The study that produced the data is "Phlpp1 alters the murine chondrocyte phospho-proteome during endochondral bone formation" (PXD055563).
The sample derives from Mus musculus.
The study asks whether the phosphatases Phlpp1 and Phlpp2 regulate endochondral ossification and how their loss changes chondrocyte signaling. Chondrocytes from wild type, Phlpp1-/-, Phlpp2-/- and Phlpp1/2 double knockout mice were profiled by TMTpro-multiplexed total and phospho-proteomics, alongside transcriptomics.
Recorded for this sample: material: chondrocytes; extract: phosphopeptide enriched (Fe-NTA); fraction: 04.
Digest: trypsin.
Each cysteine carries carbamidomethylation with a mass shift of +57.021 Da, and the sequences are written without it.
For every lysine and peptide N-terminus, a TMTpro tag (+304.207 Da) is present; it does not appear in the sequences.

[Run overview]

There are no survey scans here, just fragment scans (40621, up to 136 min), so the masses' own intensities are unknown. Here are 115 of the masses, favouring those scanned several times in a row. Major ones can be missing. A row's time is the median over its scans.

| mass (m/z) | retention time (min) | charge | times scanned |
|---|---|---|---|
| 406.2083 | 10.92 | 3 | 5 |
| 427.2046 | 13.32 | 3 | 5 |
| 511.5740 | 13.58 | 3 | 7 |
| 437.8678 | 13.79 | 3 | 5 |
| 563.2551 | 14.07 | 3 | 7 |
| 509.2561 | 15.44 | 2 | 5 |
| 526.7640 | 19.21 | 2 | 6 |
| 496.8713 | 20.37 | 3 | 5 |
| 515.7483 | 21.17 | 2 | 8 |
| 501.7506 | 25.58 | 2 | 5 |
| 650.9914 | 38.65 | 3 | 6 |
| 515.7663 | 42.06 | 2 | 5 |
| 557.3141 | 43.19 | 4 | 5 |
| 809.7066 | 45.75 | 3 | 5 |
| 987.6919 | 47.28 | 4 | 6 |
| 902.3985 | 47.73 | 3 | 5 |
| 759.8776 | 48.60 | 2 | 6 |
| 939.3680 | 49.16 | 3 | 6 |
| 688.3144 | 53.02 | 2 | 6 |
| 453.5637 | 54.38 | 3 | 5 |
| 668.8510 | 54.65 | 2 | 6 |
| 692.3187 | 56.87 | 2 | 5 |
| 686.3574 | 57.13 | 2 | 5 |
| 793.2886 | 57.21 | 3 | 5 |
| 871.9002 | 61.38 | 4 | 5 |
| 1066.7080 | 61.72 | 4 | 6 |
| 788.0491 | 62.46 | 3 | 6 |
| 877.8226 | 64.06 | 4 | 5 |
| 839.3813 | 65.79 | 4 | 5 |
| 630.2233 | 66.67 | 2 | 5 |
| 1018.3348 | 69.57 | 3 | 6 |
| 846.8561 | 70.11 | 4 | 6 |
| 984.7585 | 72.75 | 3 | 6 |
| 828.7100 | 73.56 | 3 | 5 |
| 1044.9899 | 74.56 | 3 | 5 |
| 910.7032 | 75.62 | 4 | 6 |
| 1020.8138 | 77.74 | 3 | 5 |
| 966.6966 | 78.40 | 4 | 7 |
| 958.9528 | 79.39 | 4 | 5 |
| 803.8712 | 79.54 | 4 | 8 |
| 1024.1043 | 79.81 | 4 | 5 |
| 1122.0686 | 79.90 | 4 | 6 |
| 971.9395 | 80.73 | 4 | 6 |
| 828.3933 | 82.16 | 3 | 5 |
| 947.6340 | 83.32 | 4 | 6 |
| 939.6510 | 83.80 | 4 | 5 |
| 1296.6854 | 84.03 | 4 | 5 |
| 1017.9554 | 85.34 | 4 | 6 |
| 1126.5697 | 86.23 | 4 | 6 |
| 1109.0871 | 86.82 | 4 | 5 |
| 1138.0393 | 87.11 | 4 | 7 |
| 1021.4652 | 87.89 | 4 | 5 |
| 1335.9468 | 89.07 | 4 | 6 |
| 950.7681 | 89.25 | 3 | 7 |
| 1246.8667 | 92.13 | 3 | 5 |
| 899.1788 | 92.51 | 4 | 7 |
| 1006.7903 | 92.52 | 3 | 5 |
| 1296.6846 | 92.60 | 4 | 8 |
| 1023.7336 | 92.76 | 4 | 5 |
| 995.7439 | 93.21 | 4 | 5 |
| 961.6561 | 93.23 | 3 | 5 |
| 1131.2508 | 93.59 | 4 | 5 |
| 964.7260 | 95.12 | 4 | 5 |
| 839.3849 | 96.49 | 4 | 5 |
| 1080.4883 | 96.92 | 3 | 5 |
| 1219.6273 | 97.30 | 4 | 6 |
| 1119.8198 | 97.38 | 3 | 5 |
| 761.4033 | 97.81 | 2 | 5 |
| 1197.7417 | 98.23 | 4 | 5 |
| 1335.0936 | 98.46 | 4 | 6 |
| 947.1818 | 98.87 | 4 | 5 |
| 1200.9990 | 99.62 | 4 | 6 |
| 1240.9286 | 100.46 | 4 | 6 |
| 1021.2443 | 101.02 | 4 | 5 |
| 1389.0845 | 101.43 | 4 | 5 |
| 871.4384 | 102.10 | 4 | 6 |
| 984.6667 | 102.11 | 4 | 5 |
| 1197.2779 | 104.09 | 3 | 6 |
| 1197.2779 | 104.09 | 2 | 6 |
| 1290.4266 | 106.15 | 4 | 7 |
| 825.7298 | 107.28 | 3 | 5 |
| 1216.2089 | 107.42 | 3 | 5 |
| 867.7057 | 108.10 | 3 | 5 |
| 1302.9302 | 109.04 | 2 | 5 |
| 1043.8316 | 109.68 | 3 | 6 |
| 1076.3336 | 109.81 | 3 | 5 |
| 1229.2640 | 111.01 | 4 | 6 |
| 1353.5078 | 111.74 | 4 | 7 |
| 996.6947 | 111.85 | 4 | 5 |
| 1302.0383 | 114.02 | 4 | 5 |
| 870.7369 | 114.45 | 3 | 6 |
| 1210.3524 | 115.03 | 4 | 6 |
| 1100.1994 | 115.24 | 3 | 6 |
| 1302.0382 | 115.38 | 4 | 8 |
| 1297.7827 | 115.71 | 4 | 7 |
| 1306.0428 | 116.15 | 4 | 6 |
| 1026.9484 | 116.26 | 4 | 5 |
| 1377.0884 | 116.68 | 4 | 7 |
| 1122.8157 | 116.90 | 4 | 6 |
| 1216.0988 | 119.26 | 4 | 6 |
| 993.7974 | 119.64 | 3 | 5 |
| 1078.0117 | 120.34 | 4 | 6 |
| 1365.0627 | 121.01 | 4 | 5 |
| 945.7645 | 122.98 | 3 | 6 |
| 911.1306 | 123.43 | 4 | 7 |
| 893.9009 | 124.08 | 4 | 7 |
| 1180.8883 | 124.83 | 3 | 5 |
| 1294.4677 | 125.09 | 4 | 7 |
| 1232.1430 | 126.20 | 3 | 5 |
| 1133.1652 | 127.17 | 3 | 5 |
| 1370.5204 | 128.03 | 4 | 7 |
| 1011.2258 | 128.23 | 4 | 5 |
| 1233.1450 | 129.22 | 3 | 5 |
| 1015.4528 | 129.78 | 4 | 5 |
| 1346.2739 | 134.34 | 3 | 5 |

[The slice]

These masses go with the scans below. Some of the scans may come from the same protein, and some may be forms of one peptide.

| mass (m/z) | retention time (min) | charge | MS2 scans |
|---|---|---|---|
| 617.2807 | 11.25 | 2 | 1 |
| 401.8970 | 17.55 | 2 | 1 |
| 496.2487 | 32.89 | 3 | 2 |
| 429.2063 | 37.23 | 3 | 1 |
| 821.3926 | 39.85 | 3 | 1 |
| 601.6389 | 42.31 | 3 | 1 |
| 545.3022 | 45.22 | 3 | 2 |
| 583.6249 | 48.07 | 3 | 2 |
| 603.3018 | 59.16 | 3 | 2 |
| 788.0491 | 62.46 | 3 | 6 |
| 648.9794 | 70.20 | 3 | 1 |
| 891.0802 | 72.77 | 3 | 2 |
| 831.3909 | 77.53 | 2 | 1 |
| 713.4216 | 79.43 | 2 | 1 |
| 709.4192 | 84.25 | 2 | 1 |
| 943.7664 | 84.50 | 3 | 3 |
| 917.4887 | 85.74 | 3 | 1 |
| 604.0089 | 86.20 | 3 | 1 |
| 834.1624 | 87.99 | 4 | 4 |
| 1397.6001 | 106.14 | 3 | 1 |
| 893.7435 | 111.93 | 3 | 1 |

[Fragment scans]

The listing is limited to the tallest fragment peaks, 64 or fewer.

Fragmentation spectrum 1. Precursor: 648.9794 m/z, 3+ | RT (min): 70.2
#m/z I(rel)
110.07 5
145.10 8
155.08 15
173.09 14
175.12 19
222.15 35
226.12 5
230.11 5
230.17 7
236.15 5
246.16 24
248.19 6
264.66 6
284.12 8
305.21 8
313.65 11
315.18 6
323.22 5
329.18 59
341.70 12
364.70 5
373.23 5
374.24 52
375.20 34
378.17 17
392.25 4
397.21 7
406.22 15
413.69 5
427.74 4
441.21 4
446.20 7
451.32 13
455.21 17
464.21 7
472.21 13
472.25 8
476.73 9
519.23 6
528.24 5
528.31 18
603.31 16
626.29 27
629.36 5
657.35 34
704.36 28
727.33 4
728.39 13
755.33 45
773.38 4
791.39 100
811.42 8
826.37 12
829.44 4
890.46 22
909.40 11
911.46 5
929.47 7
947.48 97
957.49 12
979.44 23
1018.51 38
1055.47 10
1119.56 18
Proposed sequence: S[Phospho]PGEATAGVSTLDEAR
P(correct): 99%
From: Lysine-specific demethylase 4B (Kdm4b, Q91VY5)
Matched peaks:
145.10,internal AT-CO
155.08,internal PG
173.09,internal AT
175.12,y1
230.11,internal TAG
246.16,y2
284.12,internal PGE
305.21,tag ion
329.18,internal TAGV
375.20,y3
472.21,b1
528.31,b3-H3PO4
603.31,y5
626.29,b3
657.35,b4-H3PO4
704.36,y6
727.33,a4
728.39,b5-H3PO4
755.33,b4
773.38,y7-H2O
791.39,y7
826.37,b5
829.44,b6-H3PO4
890.46,y8
909.40,b6-H2O
929.47,y9-H2O
947.48,y9
957.49,b8-H3PO4
1018.51,y10
1055.47,b8
1119.56,y11

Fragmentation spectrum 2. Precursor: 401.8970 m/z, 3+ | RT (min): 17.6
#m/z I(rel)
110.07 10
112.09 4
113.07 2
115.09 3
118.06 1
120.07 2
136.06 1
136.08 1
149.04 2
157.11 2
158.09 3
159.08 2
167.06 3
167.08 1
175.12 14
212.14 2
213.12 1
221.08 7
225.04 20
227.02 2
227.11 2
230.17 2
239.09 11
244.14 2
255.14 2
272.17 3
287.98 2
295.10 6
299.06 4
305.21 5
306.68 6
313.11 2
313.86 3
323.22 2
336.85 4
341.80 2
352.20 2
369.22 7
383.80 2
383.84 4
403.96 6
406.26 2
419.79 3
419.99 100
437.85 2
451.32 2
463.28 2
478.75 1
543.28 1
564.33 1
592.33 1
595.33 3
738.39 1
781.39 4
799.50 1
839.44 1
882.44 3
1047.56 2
Proposed sequence: TGESRPPR
P(correct): 99%
From: WD repeat-containing protein 46 (Wdr46, Q9Z0H1)
Matched peaks:
112.09,R-NH3 immonium
157.11,y1-H2O
158.09,y1-NH3
175.12,y1
255.14,y2-NH3
272.17,y2
305.21,tag ion
306.68,y5++
352.20,y3-NH3
369.22,y3
406.26,b1
463.28,b2
564.33,a3
592.33,b3
595.33,y5-NH3
781.39,y7-NH3

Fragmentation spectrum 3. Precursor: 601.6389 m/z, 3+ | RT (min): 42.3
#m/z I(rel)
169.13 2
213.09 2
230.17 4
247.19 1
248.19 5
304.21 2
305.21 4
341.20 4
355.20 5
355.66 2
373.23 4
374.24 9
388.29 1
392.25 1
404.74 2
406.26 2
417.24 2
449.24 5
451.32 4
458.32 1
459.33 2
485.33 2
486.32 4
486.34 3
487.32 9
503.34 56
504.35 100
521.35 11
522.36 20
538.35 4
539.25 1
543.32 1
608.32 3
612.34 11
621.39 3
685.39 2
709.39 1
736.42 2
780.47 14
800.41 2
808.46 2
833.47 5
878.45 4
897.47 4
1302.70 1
Proposed sequence: THS[Phospho]PVPDM[Oxidation]SK
P(correct): 90%
From: Zinc finger CCHC domain-containing protein 8 (Zcchc8, Q9CYA6)
Matched peaks:
305.21,tag ion
355.20,b4-H3PO4++
355.66,b3++
404.74,b5-H3PO4++
406.26,b1
417.24,y5-CH4SO++
449.24,y5++
451.32,y1
538.35,y2
543.32,b2
612.34,b3-H3PO4
621.39,y3-CH4SO
685.39,y3
709.39,b4-H3PO4
736.42,y4-CH4SO
800.41,y4
808.46,b5-H3PO4
833.47,y5-CH4SO
897.47,y5

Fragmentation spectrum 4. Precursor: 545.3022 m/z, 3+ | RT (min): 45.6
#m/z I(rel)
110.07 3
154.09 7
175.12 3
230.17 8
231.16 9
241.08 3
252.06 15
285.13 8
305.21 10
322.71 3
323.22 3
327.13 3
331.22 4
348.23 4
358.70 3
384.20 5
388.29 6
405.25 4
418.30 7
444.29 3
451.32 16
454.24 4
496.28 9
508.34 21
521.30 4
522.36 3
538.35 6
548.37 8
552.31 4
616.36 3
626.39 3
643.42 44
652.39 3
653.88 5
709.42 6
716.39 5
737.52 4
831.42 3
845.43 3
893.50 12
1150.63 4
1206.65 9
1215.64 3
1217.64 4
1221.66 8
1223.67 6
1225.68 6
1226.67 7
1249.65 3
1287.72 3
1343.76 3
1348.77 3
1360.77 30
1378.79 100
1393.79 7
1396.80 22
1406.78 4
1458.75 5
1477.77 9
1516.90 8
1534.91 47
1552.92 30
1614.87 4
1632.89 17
Proposed sequence: RLS[Phospho]PSGNSK
P(correct): 90%
Alternatives: RLSPS[Phospho]GNSK 10%
From: Aprataxin and PNK-like factor (Aplf, Q9D842)
Matched peaks (best match):
231.16,b1++
305.21,tag ion
451.32,y1
454.24,b5-H2O++
538.35,y2
643.42,b3-H3PO4
652.39,y3
709.42,y4
893.50,y6

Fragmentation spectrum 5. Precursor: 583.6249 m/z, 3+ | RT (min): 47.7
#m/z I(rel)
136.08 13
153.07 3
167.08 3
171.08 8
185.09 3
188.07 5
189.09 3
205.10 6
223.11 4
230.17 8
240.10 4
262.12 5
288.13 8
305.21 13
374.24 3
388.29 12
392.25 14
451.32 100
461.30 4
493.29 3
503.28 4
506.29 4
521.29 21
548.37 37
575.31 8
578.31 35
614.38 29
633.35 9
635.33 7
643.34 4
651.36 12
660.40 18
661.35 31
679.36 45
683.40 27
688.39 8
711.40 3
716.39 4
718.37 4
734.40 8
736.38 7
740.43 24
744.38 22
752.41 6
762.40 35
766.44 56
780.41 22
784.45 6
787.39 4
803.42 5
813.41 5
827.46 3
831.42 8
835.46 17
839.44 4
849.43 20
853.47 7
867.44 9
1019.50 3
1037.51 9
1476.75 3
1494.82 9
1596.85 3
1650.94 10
Proposed sequence: SEGTTSTS[Phospho]YK
P(correct): 95%
From: Palmitoyltransferase ZDHHC5 (Zdhhc5, Q8VDZ4)
Matched peaks:
136.08,Y immonium
171.08,internal TS-H2O
189.09,internal TS
305.21,tag ion
392.25,b1
451.32,y1
493.29,a2
503.28,b2-H2O
521.29,b2
578.31,b3
614.38,y2
651.36,a4
661.35,b4-H2O
679.36,b4
683.40,y3-H3PO4
752.41,a5
762.40,b5-H2O
780.41,b5
784.45,y4-H3PO4
839.44,a6
849.43,b6-H2O
867.44,b6
1037.51,b8-H3PO4

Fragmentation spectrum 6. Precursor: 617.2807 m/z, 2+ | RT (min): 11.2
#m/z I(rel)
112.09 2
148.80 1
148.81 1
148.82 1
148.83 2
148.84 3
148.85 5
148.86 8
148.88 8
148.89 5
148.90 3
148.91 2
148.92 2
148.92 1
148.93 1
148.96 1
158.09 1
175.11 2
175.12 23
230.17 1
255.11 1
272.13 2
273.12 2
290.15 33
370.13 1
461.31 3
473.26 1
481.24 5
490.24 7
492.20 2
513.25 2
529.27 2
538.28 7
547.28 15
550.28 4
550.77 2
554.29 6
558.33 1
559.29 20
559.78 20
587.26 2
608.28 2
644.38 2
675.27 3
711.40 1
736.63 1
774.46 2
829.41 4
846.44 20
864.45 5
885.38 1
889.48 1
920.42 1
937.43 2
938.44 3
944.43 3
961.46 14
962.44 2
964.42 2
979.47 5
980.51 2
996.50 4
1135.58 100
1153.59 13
Proposed sequence: RGGS[Phospho]SDDR
P(correct): 80%
From: Splicing factor 45 (Rbm17, Q8JZX4), if the peptide is right
Matched peaks:
112.09,R-NH3 immonium
158.09,y1-NH3
175.12,y1
272.13,y2-H2O
273.12,y2-NH3
290.15,y2
461.31,b1
481.24,b7-H3PO4++
492.20,y4
558.33,b3-NH3
608.28,p-H2O++
644.38,b4-H3PO4
675.27,y7-H3PO4
846.44,b6-H3PO4
961.46,b7-H3PO4

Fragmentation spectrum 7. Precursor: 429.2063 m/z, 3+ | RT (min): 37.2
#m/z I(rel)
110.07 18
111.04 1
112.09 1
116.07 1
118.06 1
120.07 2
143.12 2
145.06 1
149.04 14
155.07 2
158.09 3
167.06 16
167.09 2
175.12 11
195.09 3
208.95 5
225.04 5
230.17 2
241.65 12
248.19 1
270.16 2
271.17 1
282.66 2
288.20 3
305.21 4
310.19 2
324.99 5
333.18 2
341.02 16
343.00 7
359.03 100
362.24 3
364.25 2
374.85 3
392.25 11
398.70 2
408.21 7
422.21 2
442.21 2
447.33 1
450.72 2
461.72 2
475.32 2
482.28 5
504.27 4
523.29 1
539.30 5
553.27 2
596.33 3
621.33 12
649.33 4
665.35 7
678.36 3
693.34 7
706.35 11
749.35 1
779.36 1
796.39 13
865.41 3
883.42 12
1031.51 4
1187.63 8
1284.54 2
Proposed sequence: SMS[Phospho]GGHGLR
P(correct): 99%
From: Tuberin (Tsc2, Q61037)
Matched peaks:
110.07,H immonium
112.09,R-NH3 immonium
158.09,y1-NH3
175.12,y1
241.65,y4++
270.16,y5++
288.20,y2
305.21,tag ion
333.18,y7-H3PO4++
364.25,a1
392.25,b1
398.70,y8-H3PO4++
422.21,b6-H3PO4++
450.72,b7-H3PO4++
482.28,y4
523.29,b2
539.30,y5
596.33,y6
649.33,b4-H3PO4
665.35,y7-H3PO4
706.35,b5-H3PO4
796.39,y8-H3PO4

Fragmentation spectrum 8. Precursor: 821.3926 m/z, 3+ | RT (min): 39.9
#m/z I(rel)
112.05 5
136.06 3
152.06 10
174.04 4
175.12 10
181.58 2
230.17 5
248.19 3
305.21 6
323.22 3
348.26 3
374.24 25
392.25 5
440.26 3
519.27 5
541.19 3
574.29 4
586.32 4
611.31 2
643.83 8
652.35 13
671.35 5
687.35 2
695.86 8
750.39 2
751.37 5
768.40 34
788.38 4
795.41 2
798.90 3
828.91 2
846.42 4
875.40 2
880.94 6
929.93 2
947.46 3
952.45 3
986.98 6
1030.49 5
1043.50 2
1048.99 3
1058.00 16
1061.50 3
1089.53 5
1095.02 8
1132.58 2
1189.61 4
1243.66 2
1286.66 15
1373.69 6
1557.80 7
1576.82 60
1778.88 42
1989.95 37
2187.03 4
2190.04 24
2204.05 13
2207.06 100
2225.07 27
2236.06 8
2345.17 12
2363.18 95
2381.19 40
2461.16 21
Proposed sequence: SPDS[Phospho]DSVSPGPQRPPPSSQR
P(correct): 95%
From: Zinc finger RNA binding protein 2 (Zfr2, E9Q5M4)
Matched peaks:
175.12,y1
305.21,tag ion
392.25,b1
574.29,y5
586.32,b3-H2O
643.83,y12-NH3++
652.35,y12++
671.35,y6
687.35,y13-NH3++
695.86,y13++
750.39,y7-H2O
751.37,y7-NH3
768.40,y7
788.38,b5-H3PO4
798.90,b13-H3PO4++
846.42,y16++
875.40,b6-H3PO4
880.94,y17-H3PO4++
986.98,y19-H3PO4++
1061.50,b8-H3PO4
1132.58,y10-NH3
1189.61,y11-NH3
1286.66,y12-NH3
1373.69,y13-NH3
1576.82,y15

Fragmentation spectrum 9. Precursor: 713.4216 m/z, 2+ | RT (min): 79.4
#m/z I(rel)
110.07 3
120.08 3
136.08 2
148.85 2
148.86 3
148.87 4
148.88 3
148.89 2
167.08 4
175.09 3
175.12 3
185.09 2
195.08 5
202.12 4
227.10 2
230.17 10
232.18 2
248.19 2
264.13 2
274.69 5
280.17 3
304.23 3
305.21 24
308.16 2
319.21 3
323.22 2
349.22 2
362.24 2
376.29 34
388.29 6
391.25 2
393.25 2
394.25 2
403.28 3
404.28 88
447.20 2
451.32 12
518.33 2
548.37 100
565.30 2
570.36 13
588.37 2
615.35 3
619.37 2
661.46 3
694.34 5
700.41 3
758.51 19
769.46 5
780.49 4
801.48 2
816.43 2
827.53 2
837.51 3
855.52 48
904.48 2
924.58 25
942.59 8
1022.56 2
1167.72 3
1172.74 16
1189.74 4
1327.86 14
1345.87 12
Proposed sequence: VPS[Phospho]PLPK
P(correct): 99%
From: Ubiquitin-associated domain-containing protein 1 (Ubac1, Q8VDI7)
Matched peaks:
305.21,tag ion
376.29,a1
404.28,b1
451.32,y1
548.37,y2
570.36,b3-H3PO4
661.46,y3
758.51,y4
780.49,b5-H3PO4
827.53,y5-H3PO4
924.58,y6-H3PO4
1022.56,y6

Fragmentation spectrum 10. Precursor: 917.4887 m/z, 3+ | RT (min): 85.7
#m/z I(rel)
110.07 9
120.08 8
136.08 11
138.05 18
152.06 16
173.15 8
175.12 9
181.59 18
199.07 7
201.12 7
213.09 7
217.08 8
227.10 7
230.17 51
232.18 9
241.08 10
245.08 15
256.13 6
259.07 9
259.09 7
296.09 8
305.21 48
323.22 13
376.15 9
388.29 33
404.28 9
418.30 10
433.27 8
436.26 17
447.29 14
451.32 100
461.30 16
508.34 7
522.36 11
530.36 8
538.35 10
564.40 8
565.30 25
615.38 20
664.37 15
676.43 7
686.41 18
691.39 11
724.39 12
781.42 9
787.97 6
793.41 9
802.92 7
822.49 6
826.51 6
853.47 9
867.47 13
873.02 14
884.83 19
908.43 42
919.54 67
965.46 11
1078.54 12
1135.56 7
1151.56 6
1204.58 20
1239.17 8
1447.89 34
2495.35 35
Proposed sequence: MEVEDGLGS[Phospho]PKPEEIK
P(correct): 99%
From: Mediator of RNA polymerase II transcription subunit 13-like (Med13l, Q6JPI3)
Matched peaks:
305.21,tag ion
436.26,b1
451.32,y1
564.40,y2
565.30,b2
664.37,b3
676.43,y6++
787.97,y9-H3PO4++
793.41,b4
822.49,y4
867.47,b11-H3PO4++
873.02,y11-H3PO4++
884.83,p-H3PO4+++
908.43,b5
919.54,y5
965.46,b6
1078.54,b7
1135.56,b8
1204.58,b9-H3PO4

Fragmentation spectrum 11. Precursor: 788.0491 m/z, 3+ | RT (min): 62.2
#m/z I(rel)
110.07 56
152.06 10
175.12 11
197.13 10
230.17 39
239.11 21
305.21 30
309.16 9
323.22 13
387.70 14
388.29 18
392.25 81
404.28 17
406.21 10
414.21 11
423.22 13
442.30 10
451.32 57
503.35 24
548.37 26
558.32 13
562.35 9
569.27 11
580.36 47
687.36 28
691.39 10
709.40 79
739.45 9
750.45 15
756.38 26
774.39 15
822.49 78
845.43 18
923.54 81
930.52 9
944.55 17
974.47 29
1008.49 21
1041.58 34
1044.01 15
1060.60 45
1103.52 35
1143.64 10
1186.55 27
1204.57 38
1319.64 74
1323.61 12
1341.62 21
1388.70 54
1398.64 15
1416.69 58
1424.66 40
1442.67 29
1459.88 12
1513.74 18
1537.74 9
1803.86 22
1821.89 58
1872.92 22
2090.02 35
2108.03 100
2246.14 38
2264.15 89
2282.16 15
Proposed sequence: SPS[Phospho]ESAEETHTLEEK
P(correct): 60%
Alternatives: SPSES[Phospho]AEETHTLEEK 35%; S[Phospho]PSESAEETHTLEEK 5%
From: Ran-binding protein 3 (Ranbp3, Q9CT10)
Matched peaks (best match):
110.07,H immonium
239.11,internal TH
305.21,tag ion
392.25,b1
451.32,y1
558.32,b3-H3PO4
562.35,y2-H2O
580.36,y2
687.36,b4-H3PO4
691.39,y3-H2O
709.40,y3
774.39,b5-H3PO4
822.49,y4
845.43,b6-H3PO4
923.54,y5
974.47,b7-H3PO4
1060.60,y6
1103.52,b8-H3PO4
1143.64,y7-H2O
1204.57,b9-H3PO4
1341.62,b10-H3PO4
1442.67,b11-H3PO4
1872.92,y14-H3PO4

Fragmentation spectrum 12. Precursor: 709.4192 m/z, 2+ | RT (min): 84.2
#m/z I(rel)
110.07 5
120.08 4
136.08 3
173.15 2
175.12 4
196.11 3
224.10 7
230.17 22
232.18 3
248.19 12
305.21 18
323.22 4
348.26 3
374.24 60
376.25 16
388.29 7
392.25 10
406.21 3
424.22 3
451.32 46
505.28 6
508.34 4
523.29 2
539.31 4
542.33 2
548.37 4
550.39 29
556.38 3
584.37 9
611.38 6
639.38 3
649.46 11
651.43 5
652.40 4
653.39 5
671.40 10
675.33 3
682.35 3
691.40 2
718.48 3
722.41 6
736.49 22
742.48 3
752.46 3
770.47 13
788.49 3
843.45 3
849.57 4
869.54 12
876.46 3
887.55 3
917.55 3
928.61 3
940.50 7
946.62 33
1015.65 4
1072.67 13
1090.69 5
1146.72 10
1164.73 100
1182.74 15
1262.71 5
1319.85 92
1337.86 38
Proposed sequence: S[Phospho]PLSVVK
P(correct): 99%
From: Lysine-specific demethylase 4B (Kdm4b, Q91VY5)
Matched peaks:
305.21,tag ion
451.32,y1
550.39,y2
584.37,b3-H3PO4
649.46,y3
671.40,b4-H3PO4
682.35,b3
718.48,y4-H2O
736.49,y4
770.47,b5-H3PO4
849.57,y5
869.54,b6-H3PO4
928.61,y6-H2O
946.62,y6

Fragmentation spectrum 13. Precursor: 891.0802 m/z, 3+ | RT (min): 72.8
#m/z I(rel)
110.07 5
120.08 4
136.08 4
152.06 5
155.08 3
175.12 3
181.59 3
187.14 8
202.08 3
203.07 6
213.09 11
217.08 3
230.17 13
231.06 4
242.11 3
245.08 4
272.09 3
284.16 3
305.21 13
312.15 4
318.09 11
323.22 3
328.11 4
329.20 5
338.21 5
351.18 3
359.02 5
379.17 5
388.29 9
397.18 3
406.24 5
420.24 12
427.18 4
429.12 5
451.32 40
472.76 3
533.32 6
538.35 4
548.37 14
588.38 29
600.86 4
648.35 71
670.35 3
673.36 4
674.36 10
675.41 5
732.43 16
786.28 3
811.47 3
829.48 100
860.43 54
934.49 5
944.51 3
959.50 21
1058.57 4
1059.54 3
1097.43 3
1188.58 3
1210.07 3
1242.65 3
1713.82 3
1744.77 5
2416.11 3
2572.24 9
Proposed sequence: DLDPDVVT[Phospho]EDEDDPGSHK
P(correct): 99%
From: Bromodomain adjacent to zinc finger domain protein 1A (Baz1a, O88379)
Matched peaks:
110.07,H immonium
155.08,internal PG
203.07,internal DD-CO
213.09,internal DP
217.08,internal ED-CO
231.06,internal DD
242.11,internal PGS
245.08,internal ED
305.21,tag ion
312.15,internal PDV
328.11,internal DPD
329.20,y3-H2O++
338.21,y3++
379.17,internal PGSH
406.24,y5-H2O++
420.24,b1
427.18,internal DPDV
451.32,y1
472.76,y6++
533.32,b2
588.38,y2
648.35,b3
675.41,y3
732.43,y4
811.47,y5-H2O
829.48,y5
860.43,b5
944.51,y6
959.50,b6
1058.57,b7
1059.54,y7
1188.58,y8
1713.82,y13-H3PO4
1744.77,b13-H3PO4

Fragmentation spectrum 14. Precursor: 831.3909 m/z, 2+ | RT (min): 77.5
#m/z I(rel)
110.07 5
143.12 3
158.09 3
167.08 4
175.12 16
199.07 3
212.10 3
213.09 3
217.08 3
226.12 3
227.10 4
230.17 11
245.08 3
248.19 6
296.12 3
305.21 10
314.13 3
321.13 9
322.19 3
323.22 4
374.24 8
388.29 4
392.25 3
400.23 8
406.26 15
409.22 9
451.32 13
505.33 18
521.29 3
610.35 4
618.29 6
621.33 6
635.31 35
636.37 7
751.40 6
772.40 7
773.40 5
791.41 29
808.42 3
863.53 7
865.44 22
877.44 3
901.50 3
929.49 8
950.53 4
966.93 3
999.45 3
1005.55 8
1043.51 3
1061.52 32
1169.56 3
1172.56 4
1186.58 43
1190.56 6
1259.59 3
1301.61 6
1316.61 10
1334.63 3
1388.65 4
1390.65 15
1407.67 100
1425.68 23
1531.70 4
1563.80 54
Proposed sequence: S[Phospho]EPSLEPESFR
P(correct): 90%
Alternatives: SEPS[Phospho]LEPESFR 5%
From: Palmitoyltransferase ZDHHC5 (Zdhhc5, Q8VDZ4)
Matched peaks (best match):
158.09,y1-NH3
175.12,y1
305.21,tag ion
322.19,y2
409.22,y3
618.29,y5-NH3
635.31,y5
877.44,y7
929.49,b6-H3PO4
1043.51,y9-H2O
1061.52,y9
1172.56,y10-H2O
1190.56,y10

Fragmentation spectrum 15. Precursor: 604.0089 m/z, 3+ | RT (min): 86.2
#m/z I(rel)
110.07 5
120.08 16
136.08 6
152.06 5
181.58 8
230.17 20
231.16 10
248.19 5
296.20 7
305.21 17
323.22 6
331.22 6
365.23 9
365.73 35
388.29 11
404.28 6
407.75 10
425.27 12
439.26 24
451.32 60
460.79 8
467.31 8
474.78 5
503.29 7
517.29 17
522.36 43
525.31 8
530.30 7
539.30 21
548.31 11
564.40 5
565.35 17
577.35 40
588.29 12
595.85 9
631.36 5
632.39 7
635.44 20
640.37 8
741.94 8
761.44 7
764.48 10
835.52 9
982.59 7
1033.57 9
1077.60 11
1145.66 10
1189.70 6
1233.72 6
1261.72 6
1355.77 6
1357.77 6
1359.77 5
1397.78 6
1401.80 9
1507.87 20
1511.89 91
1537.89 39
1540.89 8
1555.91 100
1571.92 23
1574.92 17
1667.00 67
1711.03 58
Proposed sequence: RVTS[Phospho]FAELAK
P(correct): 98%
From: AP-4 complex accessory subunit RUSC2 (Rusc2, Q80U22)
Matched peaks:
120.08,F immonium
231.16,b1++
305.21,tag ion
331.22,b3++
365.73,b4-H3PO4++
439.26,b5-H3PO4++
451.32,y1
474.78,b6-H3PO4++
522.36,y2
539.30,b7-H3PO4++
588.29,b7++
595.85,b8-H3PO4++
631.36,b9-H3PO4++
635.44,y3
764.48,y4
835.52,y5
982.59,y6
1077.60,b7-H3PO4
1261.72,b9-H3PO4

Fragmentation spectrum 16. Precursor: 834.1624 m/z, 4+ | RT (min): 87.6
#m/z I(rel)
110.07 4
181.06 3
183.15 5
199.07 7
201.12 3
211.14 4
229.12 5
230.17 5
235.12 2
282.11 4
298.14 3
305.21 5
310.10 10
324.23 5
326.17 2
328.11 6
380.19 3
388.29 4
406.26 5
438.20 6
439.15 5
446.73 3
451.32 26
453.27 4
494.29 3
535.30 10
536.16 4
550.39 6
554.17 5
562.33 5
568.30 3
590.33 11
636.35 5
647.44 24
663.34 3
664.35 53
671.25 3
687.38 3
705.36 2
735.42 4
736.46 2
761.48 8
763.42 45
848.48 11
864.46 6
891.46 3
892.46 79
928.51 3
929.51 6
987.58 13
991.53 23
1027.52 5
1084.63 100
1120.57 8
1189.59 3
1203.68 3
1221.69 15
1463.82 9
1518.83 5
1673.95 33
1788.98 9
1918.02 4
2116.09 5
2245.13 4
Proposed sequence: TEEVEVES[Phospho]EEDPILEHPPENPVK
P(correct): 99%
From: Protein IMPACT (Impact, O55091)
Matched peaks:
110.07,H immonium
183.15,internal PI-CO
201.12,internal EV-CO
211.14,internal PI
229.12,internal EV
235.12,internal HP
305.21,tag ion
324.23,y3++
326.17,internal DPI
380.19,internal LEH
406.26,b1
438.20,internal PPEN
451.32,y1
453.27,internal PILE
494.29,y6++
535.30,b2
550.39,y2
590.33,internal PILEH
636.35,a3
647.44,y3
664.35,b3
687.38,internal PILEHP
735.42,a4
761.48,y4
763.42,b4
864.46,a5
892.46,b5
987.58,y6
991.53,b6
1084.63,y7
1120.57,b7
1189.59,b8-H3PO4
1203.68,y8-H2O
1221.69,y8
1463.82,y10
1673.95,y12
1788.98,y13
1918.02,y14
2116.09,y16-H3PO4
2245.13,y17-H3PO4

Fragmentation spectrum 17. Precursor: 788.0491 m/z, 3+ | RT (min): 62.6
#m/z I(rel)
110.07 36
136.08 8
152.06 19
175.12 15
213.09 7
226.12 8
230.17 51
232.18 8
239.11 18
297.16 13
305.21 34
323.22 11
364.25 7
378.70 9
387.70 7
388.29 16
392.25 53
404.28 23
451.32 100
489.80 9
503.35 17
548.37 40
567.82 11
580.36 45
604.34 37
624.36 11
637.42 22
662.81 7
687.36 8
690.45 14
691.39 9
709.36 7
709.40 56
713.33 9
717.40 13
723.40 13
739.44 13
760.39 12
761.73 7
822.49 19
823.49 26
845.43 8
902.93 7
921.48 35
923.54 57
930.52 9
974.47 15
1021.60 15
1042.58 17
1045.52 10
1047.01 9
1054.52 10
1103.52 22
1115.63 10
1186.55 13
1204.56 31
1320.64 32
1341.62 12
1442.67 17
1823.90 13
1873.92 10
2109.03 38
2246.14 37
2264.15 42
Proposed sequence: SPS[Phospho]ESAEETHTLEEK
P(correct): 65%
Alternatives: SPSES[Phospho]AEETHTLEEK 30%
From: Ran-binding protein 3 (Ranbp3, Q9CT10)
Matched peaks (best match):
110.07,H immonium
305.21,tag ion
364.25,a1
392.25,b1
451.32,y1
580.36,y2
687.36,b4-H3PO4
691.39,y3-H2O
709.40,y3
822.49,y4
845.43,b6-H3PO4
923.54,y5
974.47,b7-H3PO4
1042.58,y6-H2O
1103.52,b8-H3PO4
1204.56,b9-H3PO4
1341.62,b10-H3PO4
1442.67,b11-H3PO4

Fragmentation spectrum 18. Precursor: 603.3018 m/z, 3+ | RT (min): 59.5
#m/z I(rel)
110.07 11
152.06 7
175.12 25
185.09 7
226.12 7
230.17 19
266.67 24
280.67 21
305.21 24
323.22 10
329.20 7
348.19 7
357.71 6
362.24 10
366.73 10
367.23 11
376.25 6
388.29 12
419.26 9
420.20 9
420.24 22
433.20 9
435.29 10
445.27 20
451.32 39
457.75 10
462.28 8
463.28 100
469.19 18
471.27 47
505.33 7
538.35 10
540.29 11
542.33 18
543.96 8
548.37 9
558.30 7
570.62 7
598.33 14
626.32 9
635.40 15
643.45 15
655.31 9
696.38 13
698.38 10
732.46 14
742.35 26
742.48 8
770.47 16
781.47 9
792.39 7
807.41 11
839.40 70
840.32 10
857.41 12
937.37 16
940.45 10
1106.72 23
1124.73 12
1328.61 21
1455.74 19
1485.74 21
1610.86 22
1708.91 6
Proposed sequence: GTPPLTPSDS[Phospho]PQAR
P(correct): 90%
Alternatives: GTPPLTPS[Phospho]DSPQAR 5%
From: Zinc finger CCHC domain-containing protein 8 (Zcchc8, Q9CYA6)
Matched peaks (best match):
175.12,y1
185.09,internal PS
226.12,internal PQ
305.21,tag ion
362.24,b1
420.20,y8-H3PO4++
435.29,a2
445.27,b2-H2O
463.28,b2
469.19,y8++
471.27,y4
540.29,y5-H3PO4
542.33,b3-H2O
655.31,y6-H3PO4
742.35,y7-H3PO4
742.48,a5
770.47,b5
839.40,y8-H3PO4
840.32,y7
937.37,y8
940.45,y9-H3PO4

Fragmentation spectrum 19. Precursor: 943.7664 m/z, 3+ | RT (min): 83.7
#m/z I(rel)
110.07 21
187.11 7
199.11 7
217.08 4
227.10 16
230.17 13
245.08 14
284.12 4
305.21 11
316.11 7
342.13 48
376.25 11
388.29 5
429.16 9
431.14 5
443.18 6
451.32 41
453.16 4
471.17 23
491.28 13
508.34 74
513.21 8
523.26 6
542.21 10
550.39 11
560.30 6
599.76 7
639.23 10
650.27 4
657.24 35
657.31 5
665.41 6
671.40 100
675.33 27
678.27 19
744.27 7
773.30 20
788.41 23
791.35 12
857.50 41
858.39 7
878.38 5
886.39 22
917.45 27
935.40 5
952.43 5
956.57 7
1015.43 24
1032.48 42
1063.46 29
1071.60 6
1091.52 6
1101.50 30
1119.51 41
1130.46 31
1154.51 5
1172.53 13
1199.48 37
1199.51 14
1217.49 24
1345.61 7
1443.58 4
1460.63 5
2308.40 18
Proposed sequence: ADS[Phospho]DLEDSPEDEADVSVYGK
P(correct): 99%
From: Kinesin-like protein KIF20A (Kif20a, P97329)
Matched peaks:
187.11,internal VS
199.11,internal PE-CO
217.08,internal ED-CO
227.10,internal PE
245.08,internal ED
305.21,tag ion
316.11,internal DEA
342.13,internal PED
376.25,b1
429.16,internal EDSP
431.14,internal DEAD
451.32,y1
471.17,internal PEDE
491.28,b2
508.34,y2
542.21,internal PEDEA
560.30,b3-H3PO4
657.24,internal PEDEAD
671.40,y3
675.33,b4-H3PO4
773.30,b4
788.41,b5-H3PO4
857.50,y5
858.39,a5
886.39,b5
917.45,b6-H3PO4
956.57,y6
1015.43,b6
1032.48,b7-H3PO4
1071.60,y7
1119.51,b8-H3PO4
1130.46,b7
1199.48,b8-H2O
1217.49,b8
1345.61,b10-H3PO4
1443.58,b10
1460.63,b11-H3PO4

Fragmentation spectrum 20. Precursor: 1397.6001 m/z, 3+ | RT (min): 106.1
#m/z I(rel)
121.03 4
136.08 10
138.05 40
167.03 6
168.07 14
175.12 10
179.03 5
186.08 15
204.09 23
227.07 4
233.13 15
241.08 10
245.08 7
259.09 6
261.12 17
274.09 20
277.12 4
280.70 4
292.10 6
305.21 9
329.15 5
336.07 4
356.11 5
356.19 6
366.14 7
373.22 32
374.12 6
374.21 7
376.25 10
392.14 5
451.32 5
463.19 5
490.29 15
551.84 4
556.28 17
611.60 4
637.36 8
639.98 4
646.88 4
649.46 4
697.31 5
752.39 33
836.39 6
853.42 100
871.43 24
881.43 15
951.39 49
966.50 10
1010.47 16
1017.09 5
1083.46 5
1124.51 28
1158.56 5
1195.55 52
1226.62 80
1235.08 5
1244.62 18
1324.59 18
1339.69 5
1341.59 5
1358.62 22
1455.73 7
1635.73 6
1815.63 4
Proposed sequence: ANFDEENAYFEDEEEDSSNVDLPYIPAENS[Phospho]PTR
P(correct): 99%
From: ATP-dependent RNA helicase DDX42 (Ddx42, Q810A7)
Matched peaks:
136.08,Y immonium
175.12,y1
227.07,internal DE-H2O
233.13,internal PY-CO
241.08,internal EE-H2O
245.08,internal DE
259.09,internal EE
261.12,internal PY
277.12,internal FE
305.21,tag ion
329.15,internal NVD
356.11,internal DEE-H2O
356.19,y3-NH3
373.22,y3
374.12,internal DEE
374.21,internal LPY
376.25,b1
392.14,internal FDE
490.29,b2
556.28,y5-H3PO4
637.36,b3
752.39,b4
853.42,y8-H3PO4
881.43,b5
951.39,y8
966.50,y9-H3PO4
1010.47,b6
1124.51,b7
1195.55,b8
1226.62,y11-H3PO4
1324.59,y11
1339.69,y12-H3PO4
1341.59,b9-NH3
1358.62,b9

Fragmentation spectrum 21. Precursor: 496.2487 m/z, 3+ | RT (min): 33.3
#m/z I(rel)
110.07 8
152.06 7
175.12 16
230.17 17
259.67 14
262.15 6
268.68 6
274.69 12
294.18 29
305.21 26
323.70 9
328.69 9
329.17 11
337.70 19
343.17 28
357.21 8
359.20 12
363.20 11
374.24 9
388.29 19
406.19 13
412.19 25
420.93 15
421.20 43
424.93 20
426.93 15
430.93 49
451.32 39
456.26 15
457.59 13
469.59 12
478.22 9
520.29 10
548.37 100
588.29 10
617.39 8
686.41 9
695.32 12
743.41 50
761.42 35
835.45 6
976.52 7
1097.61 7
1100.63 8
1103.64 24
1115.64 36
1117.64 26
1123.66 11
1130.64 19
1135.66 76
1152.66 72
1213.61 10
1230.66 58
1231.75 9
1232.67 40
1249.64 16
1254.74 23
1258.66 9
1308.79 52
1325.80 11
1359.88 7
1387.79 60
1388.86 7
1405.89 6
Proposed sequence: GRS[Phospho]SS[Phospho]PK
P(correct): 35%
From: Membrane-associated guanylate kinase, WW and PDZ domain-containing protein 3 (Magi3, Q9EQJ9), if the peptide is right
Matched peaks:
259.67,b2++
274.69,y2++
294.18,b3-H3PO4++
305.21,tag ion
337.70,b4-H3PO4++
343.17,b3++
421.20,b5-H3PO4++
451.32,y1
548.37,y2
617.39,y3-H3PO4

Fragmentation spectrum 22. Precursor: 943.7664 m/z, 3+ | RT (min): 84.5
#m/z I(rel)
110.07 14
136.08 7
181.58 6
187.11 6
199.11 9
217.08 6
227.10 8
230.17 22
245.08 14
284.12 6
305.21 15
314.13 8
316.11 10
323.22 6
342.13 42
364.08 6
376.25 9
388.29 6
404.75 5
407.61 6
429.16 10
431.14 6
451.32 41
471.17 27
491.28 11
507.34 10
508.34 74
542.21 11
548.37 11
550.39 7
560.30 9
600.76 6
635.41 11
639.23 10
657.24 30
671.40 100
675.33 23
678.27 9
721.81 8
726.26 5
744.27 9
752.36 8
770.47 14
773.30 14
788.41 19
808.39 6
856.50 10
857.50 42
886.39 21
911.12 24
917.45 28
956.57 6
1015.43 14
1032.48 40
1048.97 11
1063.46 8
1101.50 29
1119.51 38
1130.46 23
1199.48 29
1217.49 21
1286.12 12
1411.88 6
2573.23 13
Same precursor as scan 19. Recurring here: scan 19's b6, b7, b8, y1, y2, y3, y5 and y6.
Proposed sequence: ADS[Phospho]DLEDSPEDEADVSVYGK
P(correct): 99%
From: Kinesin-like protein KIF20A (Kif20a, P97329)
Matched peaks:
136.08,Y immonium
187.11,internal VS
199.11,internal PE-CO
217.08,internal ED-CO
227.10,internal PE
245.08,internal ED
305.21,tag ion
314.13,internal SPE
316.11,internal DEA
342.13,internal PED
376.25,b1
429.16,internal EDSP
431.14,internal DEAD
451.32,y1
471.17,internal PEDE
491.28,b2
508.34,y2
542.21,internal PEDEA
560.30,b3-H3PO4
657.24,internal PEDEAD
671.40,y3
675.33,b4-H3PO4
770.47,y4
773.30,b4
788.41,b5-H3PO4
857.50,y5
886.39,b5
917.45,b6-H3PO4
956.57,y6
1015.43,b6
1032.48,b7-H3PO4
1119.51,b8-H3PO4
1130.46,b7
1199.48,b8-H2O
1217.49,b8

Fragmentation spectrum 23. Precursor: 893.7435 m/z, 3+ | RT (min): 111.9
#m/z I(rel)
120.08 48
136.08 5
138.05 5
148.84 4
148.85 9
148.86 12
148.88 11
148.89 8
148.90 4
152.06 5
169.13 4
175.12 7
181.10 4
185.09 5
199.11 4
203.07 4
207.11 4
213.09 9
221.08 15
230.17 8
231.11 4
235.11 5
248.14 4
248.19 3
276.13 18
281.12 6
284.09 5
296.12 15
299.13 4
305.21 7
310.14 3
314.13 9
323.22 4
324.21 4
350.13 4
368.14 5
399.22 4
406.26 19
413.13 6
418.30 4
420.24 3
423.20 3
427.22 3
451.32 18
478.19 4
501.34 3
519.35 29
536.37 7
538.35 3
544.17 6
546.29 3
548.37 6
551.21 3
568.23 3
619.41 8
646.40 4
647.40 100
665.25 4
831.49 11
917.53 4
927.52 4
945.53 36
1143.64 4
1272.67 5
Proposed sequence: TLQPSNPTEGS[Phospho]NPDTLFQFSD
P(correct): 50%
Alternatives: TLQPSNPTEGSNPDT[Phospho]LFQFSD 35%
From: Ribosomal protein S6 kinase alpha-5 (Rps6ka5, Q8C050)
Matched peaks (best match):
120.08,F immonium
181.10,internal PT-H2O
185.09,internal PS
199.11,internal PT
203.07,y2-H2O
207.11,internal FS-CO
213.09,internal PD
221.08,y2
235.11,internal FS
248.14,internal FQ-CO
276.13,internal FQ
281.12,internal PSN-H2O
296.12,internal PDT-H2O
299.13,internal PSN
305.21,tag ion
314.13,internal PDT
350.13,y3-H2O
368.14,y3
406.26,b1
423.20,internal FQF
427.22,internal PDTL
478.19,y4-H2O
501.34,b2-H2O
519.35,b2
619.41,a3
647.40,b3
831.49,b5
917.53,a6
927.52,b6-H2O
945.53,b6
1143.64,b8
1272.67,b9

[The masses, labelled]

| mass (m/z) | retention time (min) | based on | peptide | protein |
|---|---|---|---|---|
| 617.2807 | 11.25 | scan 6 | RGGS[Phospho]SDDR (uncertain) | Rbm17, if the peptide is right |
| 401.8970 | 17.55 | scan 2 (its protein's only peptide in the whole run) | TGESRPPR | Wdr46 (rests on one peptide) |
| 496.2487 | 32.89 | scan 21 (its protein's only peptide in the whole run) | GRS[Phospho]SS[Phospho]PK (only a guess) | Magi3, if the peptide is right (rests on one peptide) |
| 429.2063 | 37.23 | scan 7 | SMS[Phospho]GGHGLR | Tsc2 |
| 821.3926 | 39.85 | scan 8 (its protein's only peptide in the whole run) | SPDS[Phospho]DSVSPGPQRPPPSSQR | Zfr2 (rests on one peptide) |
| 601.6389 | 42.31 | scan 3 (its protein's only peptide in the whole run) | THS[Phospho]PVPDM[Oxidation]SK | Zcchc8 (rests on one peptide) |
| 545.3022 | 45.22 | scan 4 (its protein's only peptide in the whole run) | RLS[Phospho]PSGNSK (site uncertain) | Aplf (rests on one peptide) |
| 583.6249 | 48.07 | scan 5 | SEGTTSTS[Phospho]YK | Zdhhc5 |
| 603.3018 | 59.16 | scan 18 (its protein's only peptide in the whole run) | GTPPLTPSDS[Phospho]PQAR (site uncertain) | Zcchc8 (rests on one peptide) |
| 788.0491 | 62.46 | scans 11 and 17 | SPS[Phospho]ESAEETHTLEEK (site uncertain) | Ranbp3 |
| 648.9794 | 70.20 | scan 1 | S[Phospho]PGEATAGVSTLDEAR | Kdm4b |
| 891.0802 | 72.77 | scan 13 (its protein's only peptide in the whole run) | DLDPDVVT[Phospho]EDEDDPGSHK | Baz1a (rests on one peptide) |
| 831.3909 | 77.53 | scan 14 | S[Phospho]EPSLEPESFR (site uncertain) | Zdhhc5 |
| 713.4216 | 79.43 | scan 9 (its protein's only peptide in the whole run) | VPS[Phospho]PLPK | Ubac1 (rests on one peptide) |
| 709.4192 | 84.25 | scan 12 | S[Phospho]PLSVVK | Kdm4b |
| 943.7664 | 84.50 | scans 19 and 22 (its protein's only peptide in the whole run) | ADS[Phospho]DLEDSPEDEADVSVYGK | Kif20a (rests on one peptide) |
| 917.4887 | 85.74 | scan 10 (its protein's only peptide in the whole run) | MEVEDGLGS[Phospho]PKPEEIK | Med13l (rests on one peptide) |
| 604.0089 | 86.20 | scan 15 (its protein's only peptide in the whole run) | RVTS[Phospho]FAELAK | Rusc2 (rests on one peptide) |
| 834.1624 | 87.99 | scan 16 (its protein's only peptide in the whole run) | TEEVEVES[Phospho]EEDPILEHPPENPVK | Impact (rests on one peptide) |
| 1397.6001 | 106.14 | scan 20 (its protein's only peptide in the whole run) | ANFDEENAYFEDEEEDSSNVDLPYIPAENS[Phospho]PTR | Ddx42 (rests on one peptide) |
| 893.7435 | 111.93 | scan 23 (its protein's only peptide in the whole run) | TLQPSNPTEGS[Phospho]NPDTLFQFSD (site uncertain) | Rps6ka5 (rests on one peptide) |

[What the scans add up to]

- Scans 1 and 12: 2 peptides of Lysine-specific demethylase 4B (Kdm4b, Q91VY5). These scans cover residues 418-433 and 619-625 of its 1086 residues.
- Scans 3 and 18: 2 peptides of Zinc finger CCHC domain-containing protein 8 (Zcchc8, Q9CYA6). These scans cover residues 494-507 and 658-667 of its 709 residues.
- Scans 5 and 14: 2 peptides of Palmitoyltransferase ZDHHC5 (Zdhhc5, Q8VDZ4). These scans cover residues 398-408 and 448-457 of its 715 residues.